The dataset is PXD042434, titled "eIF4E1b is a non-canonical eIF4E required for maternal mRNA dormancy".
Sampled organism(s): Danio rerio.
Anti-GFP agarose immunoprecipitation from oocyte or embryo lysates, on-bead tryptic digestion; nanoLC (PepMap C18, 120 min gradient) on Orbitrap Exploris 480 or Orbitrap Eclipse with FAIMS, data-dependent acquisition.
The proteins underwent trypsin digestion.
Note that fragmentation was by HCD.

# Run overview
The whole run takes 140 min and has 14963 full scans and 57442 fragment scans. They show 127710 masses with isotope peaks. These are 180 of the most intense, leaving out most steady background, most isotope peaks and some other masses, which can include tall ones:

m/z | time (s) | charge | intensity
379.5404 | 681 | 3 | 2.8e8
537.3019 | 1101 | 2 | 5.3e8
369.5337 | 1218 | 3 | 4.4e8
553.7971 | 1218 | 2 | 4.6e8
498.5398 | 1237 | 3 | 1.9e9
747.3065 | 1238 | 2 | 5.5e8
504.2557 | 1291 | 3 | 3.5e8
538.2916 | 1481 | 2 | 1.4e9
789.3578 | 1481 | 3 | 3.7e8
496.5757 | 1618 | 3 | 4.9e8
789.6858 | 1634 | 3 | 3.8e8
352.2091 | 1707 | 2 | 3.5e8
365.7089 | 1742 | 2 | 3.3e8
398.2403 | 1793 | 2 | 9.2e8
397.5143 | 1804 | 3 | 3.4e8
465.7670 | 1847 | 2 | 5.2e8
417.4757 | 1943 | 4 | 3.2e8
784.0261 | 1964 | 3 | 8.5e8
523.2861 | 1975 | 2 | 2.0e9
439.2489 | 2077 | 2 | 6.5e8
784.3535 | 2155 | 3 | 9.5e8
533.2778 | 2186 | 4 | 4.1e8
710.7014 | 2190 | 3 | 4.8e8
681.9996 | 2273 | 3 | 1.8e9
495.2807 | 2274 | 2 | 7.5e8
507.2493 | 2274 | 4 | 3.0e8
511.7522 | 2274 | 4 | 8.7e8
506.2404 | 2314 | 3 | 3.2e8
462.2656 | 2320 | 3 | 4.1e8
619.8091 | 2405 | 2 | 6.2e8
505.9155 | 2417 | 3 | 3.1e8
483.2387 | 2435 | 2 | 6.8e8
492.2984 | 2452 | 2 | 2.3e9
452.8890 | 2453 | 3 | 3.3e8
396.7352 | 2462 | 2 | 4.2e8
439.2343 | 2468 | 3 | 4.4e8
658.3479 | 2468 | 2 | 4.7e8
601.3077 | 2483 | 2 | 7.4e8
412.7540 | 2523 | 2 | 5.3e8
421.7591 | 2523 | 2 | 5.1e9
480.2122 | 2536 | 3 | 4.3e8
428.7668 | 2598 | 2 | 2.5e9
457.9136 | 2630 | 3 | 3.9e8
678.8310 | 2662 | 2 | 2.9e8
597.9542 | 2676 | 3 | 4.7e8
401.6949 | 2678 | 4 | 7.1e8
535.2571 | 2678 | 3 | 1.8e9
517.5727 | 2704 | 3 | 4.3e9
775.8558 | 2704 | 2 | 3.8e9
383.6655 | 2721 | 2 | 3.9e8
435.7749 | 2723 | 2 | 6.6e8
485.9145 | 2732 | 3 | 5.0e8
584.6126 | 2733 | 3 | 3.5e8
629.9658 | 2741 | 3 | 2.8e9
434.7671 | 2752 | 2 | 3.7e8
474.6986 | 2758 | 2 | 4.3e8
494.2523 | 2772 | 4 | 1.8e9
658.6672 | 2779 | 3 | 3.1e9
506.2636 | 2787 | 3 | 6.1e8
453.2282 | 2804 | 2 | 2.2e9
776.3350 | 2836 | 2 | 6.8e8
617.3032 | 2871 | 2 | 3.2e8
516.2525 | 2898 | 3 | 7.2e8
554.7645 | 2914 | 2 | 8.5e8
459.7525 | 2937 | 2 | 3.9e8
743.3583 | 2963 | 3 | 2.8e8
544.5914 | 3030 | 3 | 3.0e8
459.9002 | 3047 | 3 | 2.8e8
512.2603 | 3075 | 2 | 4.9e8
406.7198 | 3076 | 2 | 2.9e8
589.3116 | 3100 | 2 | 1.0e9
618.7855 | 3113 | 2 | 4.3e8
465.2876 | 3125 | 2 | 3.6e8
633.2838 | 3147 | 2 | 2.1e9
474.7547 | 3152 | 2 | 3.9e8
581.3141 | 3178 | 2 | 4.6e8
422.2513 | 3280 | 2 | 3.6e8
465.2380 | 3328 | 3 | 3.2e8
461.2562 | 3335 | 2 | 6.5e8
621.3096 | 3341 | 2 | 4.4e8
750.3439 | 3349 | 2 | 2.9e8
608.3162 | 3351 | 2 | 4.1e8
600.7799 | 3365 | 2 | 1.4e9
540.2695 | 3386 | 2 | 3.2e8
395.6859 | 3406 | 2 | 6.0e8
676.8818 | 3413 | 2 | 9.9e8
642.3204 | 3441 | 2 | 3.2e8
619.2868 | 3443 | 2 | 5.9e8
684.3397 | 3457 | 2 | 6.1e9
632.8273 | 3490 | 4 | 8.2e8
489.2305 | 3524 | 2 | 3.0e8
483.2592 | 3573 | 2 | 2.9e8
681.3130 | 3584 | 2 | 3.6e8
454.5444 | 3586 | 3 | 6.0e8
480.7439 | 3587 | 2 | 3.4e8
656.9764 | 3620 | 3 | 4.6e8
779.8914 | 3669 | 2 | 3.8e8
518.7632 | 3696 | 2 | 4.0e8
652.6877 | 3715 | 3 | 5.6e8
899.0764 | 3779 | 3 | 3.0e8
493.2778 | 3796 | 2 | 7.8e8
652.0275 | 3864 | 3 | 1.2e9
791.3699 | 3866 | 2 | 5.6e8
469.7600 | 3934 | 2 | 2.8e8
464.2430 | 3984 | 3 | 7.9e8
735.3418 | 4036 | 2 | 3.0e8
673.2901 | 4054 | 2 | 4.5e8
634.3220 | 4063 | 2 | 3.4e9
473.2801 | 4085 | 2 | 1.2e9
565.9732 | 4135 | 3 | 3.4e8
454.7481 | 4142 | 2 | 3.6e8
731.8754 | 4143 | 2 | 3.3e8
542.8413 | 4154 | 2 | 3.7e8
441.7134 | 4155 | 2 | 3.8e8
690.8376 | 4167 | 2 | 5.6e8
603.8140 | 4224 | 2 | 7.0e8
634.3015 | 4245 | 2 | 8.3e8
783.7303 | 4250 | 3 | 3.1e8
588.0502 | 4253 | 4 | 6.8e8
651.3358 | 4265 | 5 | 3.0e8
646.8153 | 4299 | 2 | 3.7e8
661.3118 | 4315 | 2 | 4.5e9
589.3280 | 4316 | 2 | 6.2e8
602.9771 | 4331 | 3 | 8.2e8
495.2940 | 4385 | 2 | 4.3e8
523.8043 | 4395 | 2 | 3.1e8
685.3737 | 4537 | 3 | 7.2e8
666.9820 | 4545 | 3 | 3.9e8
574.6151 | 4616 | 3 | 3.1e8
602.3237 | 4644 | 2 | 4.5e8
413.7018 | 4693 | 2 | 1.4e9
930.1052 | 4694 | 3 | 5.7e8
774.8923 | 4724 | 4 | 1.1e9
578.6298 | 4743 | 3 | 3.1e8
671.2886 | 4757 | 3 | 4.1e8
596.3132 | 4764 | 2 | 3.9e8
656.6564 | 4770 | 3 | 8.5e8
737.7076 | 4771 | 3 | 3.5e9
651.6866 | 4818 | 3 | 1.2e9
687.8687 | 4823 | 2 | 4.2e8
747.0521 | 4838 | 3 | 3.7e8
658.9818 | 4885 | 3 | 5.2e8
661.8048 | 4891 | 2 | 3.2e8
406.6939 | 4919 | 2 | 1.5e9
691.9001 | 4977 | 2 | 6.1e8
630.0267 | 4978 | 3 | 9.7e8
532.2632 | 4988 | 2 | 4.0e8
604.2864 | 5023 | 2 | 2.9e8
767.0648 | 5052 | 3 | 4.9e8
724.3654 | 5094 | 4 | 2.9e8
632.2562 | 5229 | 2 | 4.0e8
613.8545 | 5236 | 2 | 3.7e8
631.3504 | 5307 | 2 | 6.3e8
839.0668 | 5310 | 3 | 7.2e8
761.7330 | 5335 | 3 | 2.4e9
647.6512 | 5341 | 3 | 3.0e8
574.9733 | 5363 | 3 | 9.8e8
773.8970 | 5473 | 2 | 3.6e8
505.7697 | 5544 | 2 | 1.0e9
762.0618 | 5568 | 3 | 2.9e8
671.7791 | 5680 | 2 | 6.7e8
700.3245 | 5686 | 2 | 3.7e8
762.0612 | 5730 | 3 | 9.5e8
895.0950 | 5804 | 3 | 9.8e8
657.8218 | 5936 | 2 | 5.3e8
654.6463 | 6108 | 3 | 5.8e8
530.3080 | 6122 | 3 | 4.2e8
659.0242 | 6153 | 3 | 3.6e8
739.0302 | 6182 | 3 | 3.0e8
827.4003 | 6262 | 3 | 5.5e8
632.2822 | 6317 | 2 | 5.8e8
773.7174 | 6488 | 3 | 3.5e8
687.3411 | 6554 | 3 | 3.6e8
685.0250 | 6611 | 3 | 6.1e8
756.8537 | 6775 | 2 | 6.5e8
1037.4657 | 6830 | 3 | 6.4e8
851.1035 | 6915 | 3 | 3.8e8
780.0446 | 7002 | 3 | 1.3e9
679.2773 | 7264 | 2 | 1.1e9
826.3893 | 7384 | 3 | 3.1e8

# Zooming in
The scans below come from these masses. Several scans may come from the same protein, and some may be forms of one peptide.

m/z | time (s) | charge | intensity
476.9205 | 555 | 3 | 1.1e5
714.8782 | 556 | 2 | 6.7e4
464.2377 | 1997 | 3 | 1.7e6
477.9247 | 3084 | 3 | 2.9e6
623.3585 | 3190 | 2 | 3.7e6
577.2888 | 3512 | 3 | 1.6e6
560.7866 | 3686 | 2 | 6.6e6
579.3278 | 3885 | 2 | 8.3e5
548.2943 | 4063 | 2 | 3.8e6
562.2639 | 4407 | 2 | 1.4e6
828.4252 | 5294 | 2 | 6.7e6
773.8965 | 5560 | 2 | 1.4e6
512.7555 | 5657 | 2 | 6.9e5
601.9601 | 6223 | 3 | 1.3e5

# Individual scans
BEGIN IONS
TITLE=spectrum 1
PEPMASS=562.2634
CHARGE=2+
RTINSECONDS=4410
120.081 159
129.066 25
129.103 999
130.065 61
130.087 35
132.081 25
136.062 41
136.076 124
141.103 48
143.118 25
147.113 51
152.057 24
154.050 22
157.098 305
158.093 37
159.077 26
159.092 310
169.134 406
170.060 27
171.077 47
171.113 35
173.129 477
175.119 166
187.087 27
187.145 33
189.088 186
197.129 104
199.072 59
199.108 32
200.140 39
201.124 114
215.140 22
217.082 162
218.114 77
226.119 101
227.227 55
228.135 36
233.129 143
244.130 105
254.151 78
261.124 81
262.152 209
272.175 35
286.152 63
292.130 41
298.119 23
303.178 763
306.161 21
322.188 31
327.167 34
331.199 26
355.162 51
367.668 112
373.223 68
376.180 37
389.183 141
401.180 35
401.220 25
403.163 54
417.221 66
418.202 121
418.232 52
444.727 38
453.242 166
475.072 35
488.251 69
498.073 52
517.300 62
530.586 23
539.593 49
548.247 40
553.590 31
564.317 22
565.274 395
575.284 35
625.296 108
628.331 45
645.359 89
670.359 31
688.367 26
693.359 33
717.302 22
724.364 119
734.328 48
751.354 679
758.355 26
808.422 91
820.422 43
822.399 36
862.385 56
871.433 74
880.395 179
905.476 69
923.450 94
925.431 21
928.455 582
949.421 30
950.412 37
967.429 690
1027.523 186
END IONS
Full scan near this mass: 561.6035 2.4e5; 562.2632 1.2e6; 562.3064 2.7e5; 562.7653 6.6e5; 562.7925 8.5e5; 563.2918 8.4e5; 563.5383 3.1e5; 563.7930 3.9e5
Call: GVSEWFDQR
Est. probability: 99%
Explained peaks: Imm-F = 120.081; a2 = 129.103; b2 = 157.098; y1-NH3 = 158.093; Imm-W = 159.092; y1 = 175.119; internal SE-CO = 189.088; internal SE-H2O = 199.072; internal SE = 217.082; b3-H2O = 226.119; b3 = 244.130; y2-NH3 = 286.152; y2 = 303.178; b4-H2O = 355.162; y5-NH3²⁺ = 367.668; y5²⁺ = 376.180; y3-NH3 = 401.180; internal SEW = 403.163; y3 = 418.202; y4-NH3 = 548.247; y4 = 565.274; y5-NH3 = 734.328; y5 = 751.354; y6-H2O = 862.385; y6 = 880.395; y7 = 967.429

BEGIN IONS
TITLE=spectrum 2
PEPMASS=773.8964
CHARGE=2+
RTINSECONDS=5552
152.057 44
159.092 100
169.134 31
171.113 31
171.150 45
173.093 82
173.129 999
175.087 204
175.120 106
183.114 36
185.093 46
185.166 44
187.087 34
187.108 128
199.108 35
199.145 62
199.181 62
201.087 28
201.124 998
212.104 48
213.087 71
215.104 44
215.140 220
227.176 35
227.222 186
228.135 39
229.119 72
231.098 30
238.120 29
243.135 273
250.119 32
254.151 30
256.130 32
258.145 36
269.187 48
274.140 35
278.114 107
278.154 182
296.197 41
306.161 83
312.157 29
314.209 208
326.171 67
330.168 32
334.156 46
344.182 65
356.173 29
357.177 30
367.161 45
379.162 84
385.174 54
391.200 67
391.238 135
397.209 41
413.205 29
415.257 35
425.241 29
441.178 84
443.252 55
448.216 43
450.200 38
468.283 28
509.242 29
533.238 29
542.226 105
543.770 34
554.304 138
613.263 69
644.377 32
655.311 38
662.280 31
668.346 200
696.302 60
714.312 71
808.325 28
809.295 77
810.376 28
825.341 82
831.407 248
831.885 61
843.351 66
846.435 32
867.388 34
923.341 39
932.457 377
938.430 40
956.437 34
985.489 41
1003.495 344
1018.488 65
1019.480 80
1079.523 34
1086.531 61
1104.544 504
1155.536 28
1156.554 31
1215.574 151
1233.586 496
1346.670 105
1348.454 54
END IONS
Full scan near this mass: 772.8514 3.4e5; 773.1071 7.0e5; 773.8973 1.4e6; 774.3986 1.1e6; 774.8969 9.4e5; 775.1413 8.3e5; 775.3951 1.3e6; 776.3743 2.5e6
Call: none found

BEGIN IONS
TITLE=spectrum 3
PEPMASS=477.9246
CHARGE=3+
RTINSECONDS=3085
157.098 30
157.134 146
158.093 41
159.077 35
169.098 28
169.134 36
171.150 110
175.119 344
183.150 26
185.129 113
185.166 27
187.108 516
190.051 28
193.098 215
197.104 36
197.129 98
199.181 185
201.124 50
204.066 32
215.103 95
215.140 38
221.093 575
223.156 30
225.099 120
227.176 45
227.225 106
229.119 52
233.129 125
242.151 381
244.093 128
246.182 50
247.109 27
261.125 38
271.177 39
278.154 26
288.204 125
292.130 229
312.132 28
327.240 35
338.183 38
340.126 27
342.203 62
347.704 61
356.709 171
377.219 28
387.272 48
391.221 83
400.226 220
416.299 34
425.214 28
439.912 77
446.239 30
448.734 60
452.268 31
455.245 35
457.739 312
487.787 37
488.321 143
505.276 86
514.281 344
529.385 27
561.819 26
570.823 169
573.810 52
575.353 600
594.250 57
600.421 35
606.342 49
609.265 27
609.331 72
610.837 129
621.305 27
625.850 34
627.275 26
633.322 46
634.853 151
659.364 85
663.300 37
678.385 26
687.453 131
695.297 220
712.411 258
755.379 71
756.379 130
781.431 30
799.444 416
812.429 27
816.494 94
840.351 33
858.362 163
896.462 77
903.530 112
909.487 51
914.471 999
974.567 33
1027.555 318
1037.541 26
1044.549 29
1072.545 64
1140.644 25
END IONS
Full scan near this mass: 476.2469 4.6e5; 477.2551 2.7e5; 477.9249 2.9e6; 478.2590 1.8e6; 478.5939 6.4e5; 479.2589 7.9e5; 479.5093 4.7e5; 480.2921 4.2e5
Call: YGALIDSHSTVIR
Est. probability: 99%
Explained peaks: internal AL-CO = 157.134; y1-NH3 = 158.093; y1 = 175.119; internal AL = 185.129; a2 = 193.098; internal SH-CO = 197.104; internal LI-CO = 199.181; internal TV = 201.124; b2 = 221.093; internal SH = 225.099; internal LI = 227.176; internal ID = 229.119; internal GAL = 242.151; y2-NH3 = 271.177; y2 = 288.204; b3 = 292.130; internal SHS = 312.132; internal DSH = 340.126; internal LID = 342.203; y6-H2O²⁺ = 347.704; y6²⁺ = 356.709; y3 = 387.272; y7-H2O²⁺ = 391.221; y7²⁺ = 400.226; internal HSTV = 425.214; y8-H2O²⁺ = 448.734; y8²⁺ = 457.739; y4 = 488.321; y9-H2O²⁺ = 505.276; y9²⁺ = 514.281; y10-H2O²⁺ = 561.819; y10²⁺ = 570.823; y5 = 575.353; y11²⁺ = 606.342; y12-H2O²⁺ = 625.850; b6 = 633.322; y12²⁺ = 634.853; y6 = 712.411; y7-H2O = 781.431; y7 = 799.444; y8-H2O = 896.462; y8 = 914.471; y9 = 1027.555; y10 = 1140.644

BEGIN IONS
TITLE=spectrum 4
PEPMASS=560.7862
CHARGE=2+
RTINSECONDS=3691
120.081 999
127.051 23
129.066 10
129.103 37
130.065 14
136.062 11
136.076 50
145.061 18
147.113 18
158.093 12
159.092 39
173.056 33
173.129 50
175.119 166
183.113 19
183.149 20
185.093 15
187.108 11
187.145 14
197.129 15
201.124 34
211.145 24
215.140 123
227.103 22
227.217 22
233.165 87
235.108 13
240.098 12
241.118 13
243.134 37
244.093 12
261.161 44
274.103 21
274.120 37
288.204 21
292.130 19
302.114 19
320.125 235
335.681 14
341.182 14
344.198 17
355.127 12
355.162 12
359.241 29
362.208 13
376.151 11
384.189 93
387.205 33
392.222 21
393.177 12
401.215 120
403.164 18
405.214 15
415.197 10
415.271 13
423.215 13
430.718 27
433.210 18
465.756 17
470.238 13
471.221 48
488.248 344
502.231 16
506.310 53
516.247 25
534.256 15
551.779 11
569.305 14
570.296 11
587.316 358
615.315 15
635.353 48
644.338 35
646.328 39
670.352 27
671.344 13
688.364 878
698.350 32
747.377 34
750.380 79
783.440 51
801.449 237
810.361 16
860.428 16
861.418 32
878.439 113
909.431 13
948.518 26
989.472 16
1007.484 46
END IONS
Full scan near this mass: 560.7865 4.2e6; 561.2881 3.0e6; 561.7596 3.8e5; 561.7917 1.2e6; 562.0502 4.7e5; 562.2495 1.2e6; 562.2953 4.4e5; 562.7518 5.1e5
Call: GDFLTVSPER
Est. probability: 99%
Explained peaks: Imm-F = 120.081; a2 = 145.061; y1-NH3 = 158.093; b2 = 173.056; internal TV-CO = 173.129; y1 = 175.119; internal TV-H2O = 183.113; internal SP = 185.093; internal VS = 187.108; internal LT-CO = 187.145; internal LT-H2O = 197.129; internal TV = 201.124; internal LT = 215.140; internal PE = 227.103; internal FL-CO = 233.165; internal FL = 261.161; a3 = 292.130; b3-H2O = 302.114; b3 = 320.125; y6-H2O²⁺ = 335.681; internal FLT-H2O = 344.198; internal FLT = 362.208; y3-NH3 = 384.189; y7-H2O²⁺ = 392.222; y3 = 401.215; a4 = 405.214; b4-H2O = 415.197; b4 = 433.210; y8-H2O²⁺ = 465.756; y4-H2O = 470.238; y4-NH3 = 471.221; y4 = 488.248; b5-H2O = 516.247; b5 = 534.256; p-H2O²⁺ = 551.779; y5-H2O = 569.305; y5-NH3 = 570.296; y5 = 587.316; b6-H2O = 615.315; y6-H2O = 670.352; y6-NH3 = 671.344; y6 = 688.364; y7-H2O = 783.440; y7 = 801.449; y8 = 948.518
Likely also present: LEQDEFALR/2 at m/z 560.79, with b2 = 243.134; y2 = 288.204; y3 = 359.241; y4 = 506.310; y5 = 635.353; y6 = 750.380; y7 = 878.439; y8 = 1007.484

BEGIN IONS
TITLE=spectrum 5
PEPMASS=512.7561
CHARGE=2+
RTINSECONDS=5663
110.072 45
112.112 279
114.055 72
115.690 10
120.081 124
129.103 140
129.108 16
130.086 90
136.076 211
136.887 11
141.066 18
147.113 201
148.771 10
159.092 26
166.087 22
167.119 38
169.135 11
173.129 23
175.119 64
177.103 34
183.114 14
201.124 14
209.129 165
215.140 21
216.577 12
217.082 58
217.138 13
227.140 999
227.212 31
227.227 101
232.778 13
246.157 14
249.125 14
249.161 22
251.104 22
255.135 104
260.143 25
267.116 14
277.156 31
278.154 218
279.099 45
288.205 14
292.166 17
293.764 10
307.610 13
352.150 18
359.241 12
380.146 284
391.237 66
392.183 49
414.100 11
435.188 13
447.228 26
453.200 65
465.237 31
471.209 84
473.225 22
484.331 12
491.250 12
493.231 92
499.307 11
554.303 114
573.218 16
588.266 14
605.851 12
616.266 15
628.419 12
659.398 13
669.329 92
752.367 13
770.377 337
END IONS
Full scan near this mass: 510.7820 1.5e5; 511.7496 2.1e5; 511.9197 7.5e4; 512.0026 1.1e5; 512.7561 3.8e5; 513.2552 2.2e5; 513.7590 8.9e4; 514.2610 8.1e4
Call: none found

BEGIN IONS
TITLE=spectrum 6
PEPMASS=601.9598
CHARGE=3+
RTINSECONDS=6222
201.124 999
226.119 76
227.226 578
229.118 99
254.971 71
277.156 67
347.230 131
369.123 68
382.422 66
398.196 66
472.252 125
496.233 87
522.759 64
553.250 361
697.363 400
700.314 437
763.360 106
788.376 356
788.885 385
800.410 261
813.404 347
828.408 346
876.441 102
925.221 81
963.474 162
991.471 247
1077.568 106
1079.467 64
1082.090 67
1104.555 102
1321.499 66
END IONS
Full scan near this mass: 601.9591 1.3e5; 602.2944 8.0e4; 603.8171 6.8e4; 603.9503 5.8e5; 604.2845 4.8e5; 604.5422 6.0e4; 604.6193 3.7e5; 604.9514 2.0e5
Call: DLSRPQMYLFGC[+45.9877]SLK
Est. probability: 90%
Explained peaks: a2 = 201.124; internal PQ = 226.119; b2 = 229.118; internal YL = 277.156; y3 = 347.230; y7-H2O²⁺ = 398.196; b4 = 472.252; y4 = 496.233; y5 = 553.250; b6 = 697.363; y6 = 700.314; y13²⁺ = 788.376; y13²⁺ isotope = 788.885; a7 = 800.410; y7 = 813.404; b7 = 828.408; a8 = 963.474; b8 = 991.471; b9 = 1104.555

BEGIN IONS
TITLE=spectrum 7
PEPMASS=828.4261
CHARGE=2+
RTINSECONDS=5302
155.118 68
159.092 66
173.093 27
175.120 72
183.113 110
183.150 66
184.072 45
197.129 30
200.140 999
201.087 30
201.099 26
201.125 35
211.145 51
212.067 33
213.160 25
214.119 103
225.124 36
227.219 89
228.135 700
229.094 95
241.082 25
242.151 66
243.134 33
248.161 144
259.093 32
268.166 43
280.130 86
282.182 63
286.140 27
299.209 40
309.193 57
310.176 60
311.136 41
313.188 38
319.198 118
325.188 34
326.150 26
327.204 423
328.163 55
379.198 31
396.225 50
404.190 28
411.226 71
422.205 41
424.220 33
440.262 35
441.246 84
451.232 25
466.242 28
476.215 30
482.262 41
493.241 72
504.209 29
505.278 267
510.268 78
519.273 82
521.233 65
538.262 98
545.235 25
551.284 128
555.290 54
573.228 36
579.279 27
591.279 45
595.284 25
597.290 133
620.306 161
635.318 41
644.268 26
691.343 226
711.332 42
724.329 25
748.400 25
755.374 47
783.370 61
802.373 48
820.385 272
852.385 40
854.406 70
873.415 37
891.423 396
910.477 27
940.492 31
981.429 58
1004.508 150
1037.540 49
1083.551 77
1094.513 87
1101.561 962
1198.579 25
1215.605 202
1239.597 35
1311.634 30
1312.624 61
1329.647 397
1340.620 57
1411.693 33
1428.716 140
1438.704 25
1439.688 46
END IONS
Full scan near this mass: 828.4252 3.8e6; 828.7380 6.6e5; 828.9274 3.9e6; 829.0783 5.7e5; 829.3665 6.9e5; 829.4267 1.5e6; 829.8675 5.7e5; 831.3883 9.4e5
Call: no confident match

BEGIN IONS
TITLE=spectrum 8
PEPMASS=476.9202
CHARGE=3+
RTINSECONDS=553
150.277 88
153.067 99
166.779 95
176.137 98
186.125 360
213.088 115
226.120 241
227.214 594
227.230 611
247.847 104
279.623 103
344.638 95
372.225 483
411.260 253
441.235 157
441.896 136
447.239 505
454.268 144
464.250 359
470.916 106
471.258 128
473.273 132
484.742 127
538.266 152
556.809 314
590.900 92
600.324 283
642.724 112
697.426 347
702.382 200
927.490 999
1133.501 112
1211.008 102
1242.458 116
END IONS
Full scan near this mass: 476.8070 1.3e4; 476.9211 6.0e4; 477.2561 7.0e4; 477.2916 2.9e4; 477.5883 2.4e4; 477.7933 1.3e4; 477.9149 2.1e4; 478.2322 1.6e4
Call: AGTSGKPQTQTPQK
Est. probability: 90%
Explained peaks: y3 = 372.225; y8²⁺ = 464.250; p-H2O³⁺ = 470.916; y4 = 473.273; y10²⁺ = 556.809; y11²⁺ = 600.324; y6 = 702.382; y8 = 927.490

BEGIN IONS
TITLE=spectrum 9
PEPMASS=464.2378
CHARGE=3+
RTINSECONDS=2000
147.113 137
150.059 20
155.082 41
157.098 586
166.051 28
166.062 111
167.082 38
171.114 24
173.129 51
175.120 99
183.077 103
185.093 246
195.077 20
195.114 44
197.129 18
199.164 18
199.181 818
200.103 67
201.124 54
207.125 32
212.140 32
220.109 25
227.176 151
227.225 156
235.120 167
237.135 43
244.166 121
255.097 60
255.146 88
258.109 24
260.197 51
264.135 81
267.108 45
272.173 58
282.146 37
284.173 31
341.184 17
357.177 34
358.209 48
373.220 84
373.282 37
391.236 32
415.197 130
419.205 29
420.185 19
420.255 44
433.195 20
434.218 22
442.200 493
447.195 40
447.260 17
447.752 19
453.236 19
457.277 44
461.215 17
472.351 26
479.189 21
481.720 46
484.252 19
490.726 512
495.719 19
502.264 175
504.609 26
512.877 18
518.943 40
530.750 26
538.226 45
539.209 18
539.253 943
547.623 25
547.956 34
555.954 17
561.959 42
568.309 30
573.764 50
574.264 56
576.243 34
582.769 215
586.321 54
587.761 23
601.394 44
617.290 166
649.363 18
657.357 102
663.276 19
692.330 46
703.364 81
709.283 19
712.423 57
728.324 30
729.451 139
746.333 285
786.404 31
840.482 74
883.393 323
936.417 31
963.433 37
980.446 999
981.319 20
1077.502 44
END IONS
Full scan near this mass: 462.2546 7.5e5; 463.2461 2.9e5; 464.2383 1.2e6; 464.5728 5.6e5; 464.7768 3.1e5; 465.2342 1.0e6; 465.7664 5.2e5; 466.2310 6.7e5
Call: IISPPHEDETPR
Est. probability: 99%
Explained peaks: internal SP-CO = 157.098; internal SP-H2O = 167.082; internal IS-CO = 173.129; y1 = 175.120; internal SP = 185.093; internal PP = 195.114; a2 = 199.181; internal IS = 201.124; internal PH-CO = 207.125; b2 = 227.176; internal PH = 235.120; y2-NH3 = 255.146; internal SPP-H2O = 264.135; internal HE = 267.108; y2 = 272.173; internal SPP = 282.146; y3 = 373.220; internal SPPH = 419.205; y7-H2O²⁺ = 433.195; y7²⁺ = 442.200; internal PPHE = 461.215; internal PHED = 479.189; y8-H2O²⁺ = 481.720; y4-H2O = 484.252; y8²⁺ = 490.726; y4 = 502.264; y9²⁺ = 539.253; y10-H2O²⁺ = 573.764; y10-H2O²⁺ isotope = 574.264; internal PPHED = 576.243; y10²⁺ = 582.769; y5 = 617.290; internal PHEDET = 709.283; y6-H2O = 728.324; y6 = 746.333; y7 = 883.393; y8 = 980.446; y9 = 1077.502

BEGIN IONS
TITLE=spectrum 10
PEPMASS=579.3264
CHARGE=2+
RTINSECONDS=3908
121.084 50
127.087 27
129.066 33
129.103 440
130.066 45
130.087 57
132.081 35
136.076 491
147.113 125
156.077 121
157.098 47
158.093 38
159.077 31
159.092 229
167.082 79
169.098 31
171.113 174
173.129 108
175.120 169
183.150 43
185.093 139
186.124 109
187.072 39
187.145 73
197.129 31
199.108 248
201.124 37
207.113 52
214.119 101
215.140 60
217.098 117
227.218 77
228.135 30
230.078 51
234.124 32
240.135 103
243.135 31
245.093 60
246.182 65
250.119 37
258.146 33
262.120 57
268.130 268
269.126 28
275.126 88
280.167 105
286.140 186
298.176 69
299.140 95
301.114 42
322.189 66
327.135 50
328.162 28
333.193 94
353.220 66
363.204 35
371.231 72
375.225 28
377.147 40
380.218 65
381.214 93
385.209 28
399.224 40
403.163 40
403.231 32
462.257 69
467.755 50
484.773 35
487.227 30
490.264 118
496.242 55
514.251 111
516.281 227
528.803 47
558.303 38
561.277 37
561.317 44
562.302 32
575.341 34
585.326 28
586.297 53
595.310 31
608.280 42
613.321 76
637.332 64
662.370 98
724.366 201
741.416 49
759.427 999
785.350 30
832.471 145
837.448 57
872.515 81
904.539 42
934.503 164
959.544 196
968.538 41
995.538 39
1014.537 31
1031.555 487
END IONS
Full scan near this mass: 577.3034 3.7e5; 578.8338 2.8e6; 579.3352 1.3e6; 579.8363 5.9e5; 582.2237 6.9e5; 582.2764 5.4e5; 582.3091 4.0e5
Call: TPSIPSLSEVK
Est. probability: 99%
Explained peaks: y1-H2O = 129.103; y1-NH3 = 130.087; y1 = 147.113; a2 = 171.113; b2 = 199.108; y2 = 246.182; a3 = 258.146; b3-H2O = 268.130; internal PSI-H2O = 280.167; b3 = 286.140; internal PSI = 298.176; a4 = 371.231; y3 = 375.225; y7²⁺ = 380.218; b4-H2O = 381.214; internal SIPS = 385.209; b4 = 399.224; y4 = 462.257; internal PSLSE = 514.251; y10²⁺ = 528.803; y5 = 575.341; internal PSLSEV = 613.321; y6 = 662.370; y7-H2O = 741.416; y7 = 759.427; y8 = 872.515; y9 = 959.544

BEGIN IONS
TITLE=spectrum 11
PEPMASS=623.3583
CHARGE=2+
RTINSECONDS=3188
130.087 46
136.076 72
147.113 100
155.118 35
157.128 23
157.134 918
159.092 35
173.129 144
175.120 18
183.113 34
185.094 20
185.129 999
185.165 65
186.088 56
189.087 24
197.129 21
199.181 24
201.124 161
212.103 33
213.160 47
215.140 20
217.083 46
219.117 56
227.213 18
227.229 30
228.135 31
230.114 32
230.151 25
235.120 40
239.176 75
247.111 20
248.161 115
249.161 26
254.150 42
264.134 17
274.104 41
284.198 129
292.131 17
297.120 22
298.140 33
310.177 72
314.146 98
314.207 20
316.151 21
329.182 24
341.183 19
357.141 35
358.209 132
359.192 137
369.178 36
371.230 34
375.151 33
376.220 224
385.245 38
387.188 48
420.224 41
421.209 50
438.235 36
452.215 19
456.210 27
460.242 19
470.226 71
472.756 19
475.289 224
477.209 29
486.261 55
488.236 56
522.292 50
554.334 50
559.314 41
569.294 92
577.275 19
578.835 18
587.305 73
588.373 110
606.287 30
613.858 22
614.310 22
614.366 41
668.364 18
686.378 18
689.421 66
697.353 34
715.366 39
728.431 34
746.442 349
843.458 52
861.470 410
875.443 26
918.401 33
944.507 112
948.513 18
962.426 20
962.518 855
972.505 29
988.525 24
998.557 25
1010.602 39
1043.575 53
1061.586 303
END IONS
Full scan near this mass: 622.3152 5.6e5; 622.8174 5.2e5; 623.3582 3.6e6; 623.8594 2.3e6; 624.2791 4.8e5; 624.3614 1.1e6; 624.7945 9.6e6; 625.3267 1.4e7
Call: ALVTN[+0.9840]GTLVQTK
Est. probability: 99%
Explained peaks: y1-NH3 = 130.087; y1 = 147.113; a2 = 157.134; internal VT-CO = 173.129; internal VT-H2O = 183.113; b2 = 185.129; internal LV-CO = 185.165; internal TN[+0.9840]-CO = 189.087; internal TL-H2O = 197.129; internal VT = 201.124; internal QT-H2O = 212.103; internal LV = 213.160; internal TL = 215.140; internal TN[+0.9840] = 217.083; internal VQ = 228.135; internal QT = 230.114; y2-H2O = 230.151; y2 = 248.161; internal TN[+0.9840]G = 274.104; b3 = 284.198; internal VTN[+0.9840]-H2O = 298.140; internal LVT = 314.207; internal VTN[+0.9840] = 316.151; internal VQT = 329.182; y3-H2O = 358.209; y3-NH3 = 359.192; internal GTLV = 371.230; internal TN[+0.9840]GT = 375.151; y3 = 376.220; b4 = 385.245; internal N[+0.9840]GTL = 387.188; y9-H2O²⁺ = 472.756; y4 = 475.289; y10-H2O²⁺ = 522.292; y11-H2O²⁺ = 578.835; y5 = 588.373; y6 = 689.421; y7-H2O = 728.431; y7 = 746.442; y8-H2O = 843.458; y8 = 861.470; y9-H2O = 944.507; y9 = 962.518; b10 = 998.557; y10-H2O = 1043.575; y10 = 1061.586

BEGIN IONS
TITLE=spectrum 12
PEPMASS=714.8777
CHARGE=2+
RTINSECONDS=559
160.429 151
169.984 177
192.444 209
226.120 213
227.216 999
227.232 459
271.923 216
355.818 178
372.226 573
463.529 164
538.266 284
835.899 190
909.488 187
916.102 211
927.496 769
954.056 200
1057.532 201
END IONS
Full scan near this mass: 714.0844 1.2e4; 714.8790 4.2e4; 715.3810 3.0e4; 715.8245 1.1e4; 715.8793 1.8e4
Call: AGTSGKPQTQTPQK
Est. probability: 60%
Explained peaks: y3 = 372.226; y8-H2O = 909.488; y8 = 927.496; b11 = 1057.532

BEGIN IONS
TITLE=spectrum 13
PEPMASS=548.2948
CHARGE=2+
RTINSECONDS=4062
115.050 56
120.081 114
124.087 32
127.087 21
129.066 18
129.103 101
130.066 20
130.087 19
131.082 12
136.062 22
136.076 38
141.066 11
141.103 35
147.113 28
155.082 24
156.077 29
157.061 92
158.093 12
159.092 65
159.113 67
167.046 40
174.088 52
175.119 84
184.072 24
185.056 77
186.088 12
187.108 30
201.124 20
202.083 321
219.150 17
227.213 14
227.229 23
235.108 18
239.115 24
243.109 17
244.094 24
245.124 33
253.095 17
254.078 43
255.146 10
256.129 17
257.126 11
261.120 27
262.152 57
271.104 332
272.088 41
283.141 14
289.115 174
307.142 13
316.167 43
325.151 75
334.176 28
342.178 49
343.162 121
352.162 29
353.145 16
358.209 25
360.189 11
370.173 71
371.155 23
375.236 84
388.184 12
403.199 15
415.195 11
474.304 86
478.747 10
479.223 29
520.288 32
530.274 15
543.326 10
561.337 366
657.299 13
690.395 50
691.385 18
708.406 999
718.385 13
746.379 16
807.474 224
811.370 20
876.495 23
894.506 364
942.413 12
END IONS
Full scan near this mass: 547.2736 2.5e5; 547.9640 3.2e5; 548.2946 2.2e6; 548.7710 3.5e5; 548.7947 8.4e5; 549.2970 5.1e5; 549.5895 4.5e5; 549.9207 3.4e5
Call: SNSVFSVISR
Est. probability: 99%
Explained peaks: Imm-F = 120.081; y1-NH3 = 158.093; internal SV-CO = 159.113; a2 = 174.088; y1 = 175.119; b2-H2O = 184.072; b2-NH3 = 185.056; internal SV = 187.108; internal IS = 201.124; b2 = 202.083; internal FS = 235.108; y2-NH3 = 245.124; a3 = 261.120; y2 = 262.152; b3-H2O = 271.104; b3-NH3 = 272.088; b3 = 289.115; internal SVF-H2O = 316.167; internal SVF = 334.176; y3-NH3 = 358.209; a4 = 360.189; b4-H2O = 370.173; b4-NH3 = 371.155; y3 = 375.236; b4 = 388.184; y4 = 474.304; y5-H2O = 543.326; y5 = 561.337; y6-H2O = 690.395; y6-NH3 = 691.385; y6 = 708.406; y7 = 807.474; y8-H2O = 876.495; y8 = 894.506

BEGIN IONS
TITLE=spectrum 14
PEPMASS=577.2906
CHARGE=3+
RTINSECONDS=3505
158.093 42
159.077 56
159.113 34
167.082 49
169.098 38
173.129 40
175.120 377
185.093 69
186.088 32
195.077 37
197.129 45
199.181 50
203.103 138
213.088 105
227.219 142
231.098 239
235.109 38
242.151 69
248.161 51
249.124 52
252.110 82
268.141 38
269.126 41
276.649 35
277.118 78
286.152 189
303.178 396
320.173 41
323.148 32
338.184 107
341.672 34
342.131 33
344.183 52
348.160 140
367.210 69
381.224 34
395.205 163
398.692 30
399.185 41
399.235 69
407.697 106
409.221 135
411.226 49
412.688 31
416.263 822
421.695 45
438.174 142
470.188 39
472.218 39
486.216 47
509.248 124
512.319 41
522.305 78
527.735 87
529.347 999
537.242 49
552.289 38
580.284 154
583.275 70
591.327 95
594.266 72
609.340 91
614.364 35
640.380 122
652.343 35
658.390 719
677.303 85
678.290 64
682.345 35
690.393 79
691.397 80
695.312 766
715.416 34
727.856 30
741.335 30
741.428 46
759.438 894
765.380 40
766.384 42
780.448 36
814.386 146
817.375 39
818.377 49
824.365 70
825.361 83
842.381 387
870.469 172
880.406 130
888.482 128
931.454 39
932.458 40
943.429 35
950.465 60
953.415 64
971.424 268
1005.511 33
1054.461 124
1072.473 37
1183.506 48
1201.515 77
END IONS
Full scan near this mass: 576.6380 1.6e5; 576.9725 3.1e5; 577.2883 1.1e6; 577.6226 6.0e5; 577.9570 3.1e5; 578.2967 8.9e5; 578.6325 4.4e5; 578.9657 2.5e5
Call: TGVHNADFETEIIQR
Est. probability: 99%
Explained peaks: y1-NH3 = 158.093; b2 = 159.077; y1 = 175.120; internal NA = 186.088; internal ET-CO = 203.103; internal ET-H2O = 213.088; internal ET = 231.098; internal IQ = 242.151; internal FE-CO = 249.124; internal HN = 252.110; internal FE = 277.118; y2-NH3 = 286.152; y2 = 303.178; internal HNA = 323.148; internal TEI = 344.183; b7²⁺ = 348.160; a4 = 367.210; b4 = 395.205; y3-NH3 = 399.235; b8-H2O²⁺ = 412.688; y3 = 416.263; b8²⁺ = 421.695; internal HNAD = 438.174; b9²⁺ = 486.216; b5 = 509.248; y4-NH3 = 512.319; b10-H2O²⁺ = 527.735; y4 = 529.347; a6 = 552.289; b6 = 580.284; y5-H2O = 640.380; y5 = 658.390; b7-H2O = 677.303; b7-NH3 = 678.290; b7 = 695.312; y12-H2O²⁺ = 727.856; y6-H2O = 741.428; y6 = 759.438; a8 = 814.386; b8-H2O = 824.365; b8-NH3 = 825.361; b8 = 842.381; y7-H2O = 870.469; y7 = 888.482; a9 = 943.429; b9-H2O = 953.415; b9 = 971.424; b10-H2O = 1054.461; b10 = 1072.473; b11-H2O = 1183.506; b11 = 1201.515

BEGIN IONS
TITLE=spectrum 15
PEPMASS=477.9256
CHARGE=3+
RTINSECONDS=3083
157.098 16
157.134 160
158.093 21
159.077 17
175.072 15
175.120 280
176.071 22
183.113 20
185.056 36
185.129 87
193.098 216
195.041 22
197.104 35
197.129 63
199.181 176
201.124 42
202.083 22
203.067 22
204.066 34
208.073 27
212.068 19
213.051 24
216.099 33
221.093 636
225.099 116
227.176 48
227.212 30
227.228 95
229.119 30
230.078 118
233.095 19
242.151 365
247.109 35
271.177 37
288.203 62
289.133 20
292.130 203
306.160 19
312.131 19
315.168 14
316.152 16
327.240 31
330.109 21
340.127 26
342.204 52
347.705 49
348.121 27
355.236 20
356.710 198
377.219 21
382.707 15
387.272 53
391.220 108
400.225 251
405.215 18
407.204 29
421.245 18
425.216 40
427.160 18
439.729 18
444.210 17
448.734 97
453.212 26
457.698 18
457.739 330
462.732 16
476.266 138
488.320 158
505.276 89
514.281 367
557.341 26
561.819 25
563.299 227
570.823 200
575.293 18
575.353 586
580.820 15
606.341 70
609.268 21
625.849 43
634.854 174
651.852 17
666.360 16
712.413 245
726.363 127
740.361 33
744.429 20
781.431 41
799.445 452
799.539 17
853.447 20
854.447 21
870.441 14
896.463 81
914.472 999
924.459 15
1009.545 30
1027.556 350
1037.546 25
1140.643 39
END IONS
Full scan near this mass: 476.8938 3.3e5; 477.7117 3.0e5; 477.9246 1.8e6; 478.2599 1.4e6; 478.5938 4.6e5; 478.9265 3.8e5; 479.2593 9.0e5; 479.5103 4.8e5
Same precursor as scan 3 and at about the same time. Recurring here: scan 3's y8, y8²⁺, y9, y9²⁺, y10, y10²⁺, y11²⁺ and y12²⁺.
Call: YGALIDSHSTVIR
Est. probability: 99%
Explained peaks: internal AL-CO = 157.134; y1-NH3 = 158.093; internal DS-CO = 175.072; y1 = 175.120; internal TV-H2O = 183.113; internal DS-H2O = 185.056; internal AL = 185.129; a2 = 193.098; internal SH-CO = 197.104; internal LI-CO = 199.181; internal TV = 201.124; internal DS = 203.067; b2 = 221.093; internal SH = 225.099; internal LI = 227.176; internal ID = 229.119; internal GAL = 242.151; y2-NH3 = 271.177; y2 = 288.203; b3 = 292.130; internal SHS = 312.131; internal IDS = 316.152; internal DSH = 340.127; internal LID = 342.204; y6-H2O²⁺ = 347.705; internal GALI = 355.236; y6²⁺ = 356.710; a4 = 377.219; y3 = 387.272; y7-H2O²⁺ = 391.220; y7²⁺ = 400.225; b4 = 405.215; internal HSTV = 425.216; internal DSHS = 427.160; y8-H2O²⁺ = 448.734; internal IDSH = 453.212; y8²⁺ = 457.739; y4 = 488.320; y9-H2O²⁺ = 505.276; y9²⁺ = 514.281; y5-H2O = 557.341; y10-H2O²⁺ = 561.819; y10²⁺ = 570.823; y5 = 575.353; y11²⁺ = 606.341; y12-H2O²⁺ = 625.849; y12²⁺ = 634.854; y6 = 712.413; y7-H2O = 781.431; y7 = 799.445; y8-H2O = 896.463; y8 = 914.472; y9-H2O = 1009.545; y9 = 1027.556; y10 = 1140.643

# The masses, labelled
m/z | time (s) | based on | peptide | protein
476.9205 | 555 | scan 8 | AGTSGKPQTQTPQK | npm1b
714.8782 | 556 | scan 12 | AGTSGKPQTQTPQK (uncertain) | npm1b, if the peptide is right
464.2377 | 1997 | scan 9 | IISPPHEDETPR | st3gal8
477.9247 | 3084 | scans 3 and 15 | YGALIDSHSTVIR | st3gal8
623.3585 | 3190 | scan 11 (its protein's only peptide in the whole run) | ALVTN[+0.9840]GTLVQTK | si:ch211-113a14.12 (rests on one peptide)
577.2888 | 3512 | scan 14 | TGVHNADFETEIIQR | st3gal8
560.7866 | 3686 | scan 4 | GDFLTVSPER | dad1
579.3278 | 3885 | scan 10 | TPSIPSLSEVK | npm1b
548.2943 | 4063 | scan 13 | SNSVFSVISR | dad1
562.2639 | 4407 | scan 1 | GVSEWFDQR | st3gal8
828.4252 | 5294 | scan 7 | unassigned | -
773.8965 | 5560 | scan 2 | unassigned | -
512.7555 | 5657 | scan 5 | unassigned | -
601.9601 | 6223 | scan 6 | DLSRPQMYLFGC[+45.9877]SLK | npm1b

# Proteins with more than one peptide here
- Scans 1, 3, 9, 14 and 15: 4 peptides of ST3 beta-galactoside alpha-2,3-sialyltransferase 8 isoform X1 (st3gal8, A0AC58GQ76). These scans cover residues 75-83, 127-138, 159-171 and 316-330 of its 341 residues.
- Scans 4 and 13: 2 peptides of Dolichyl-diphosphooligosaccharide--protein glycosyltransferase subunit DAD1 (dad1, A7E2L0). These scans cover residues 2-11 and 83-92 of its 113 residues.
- Scans 6, 8 and 10: 3 peptides of Nucleophosmin (npm1b, Q566X7). These scans cover residues 16-30, 223-236 and 249-259 of its 307 residues. Scan 12 may belong here too.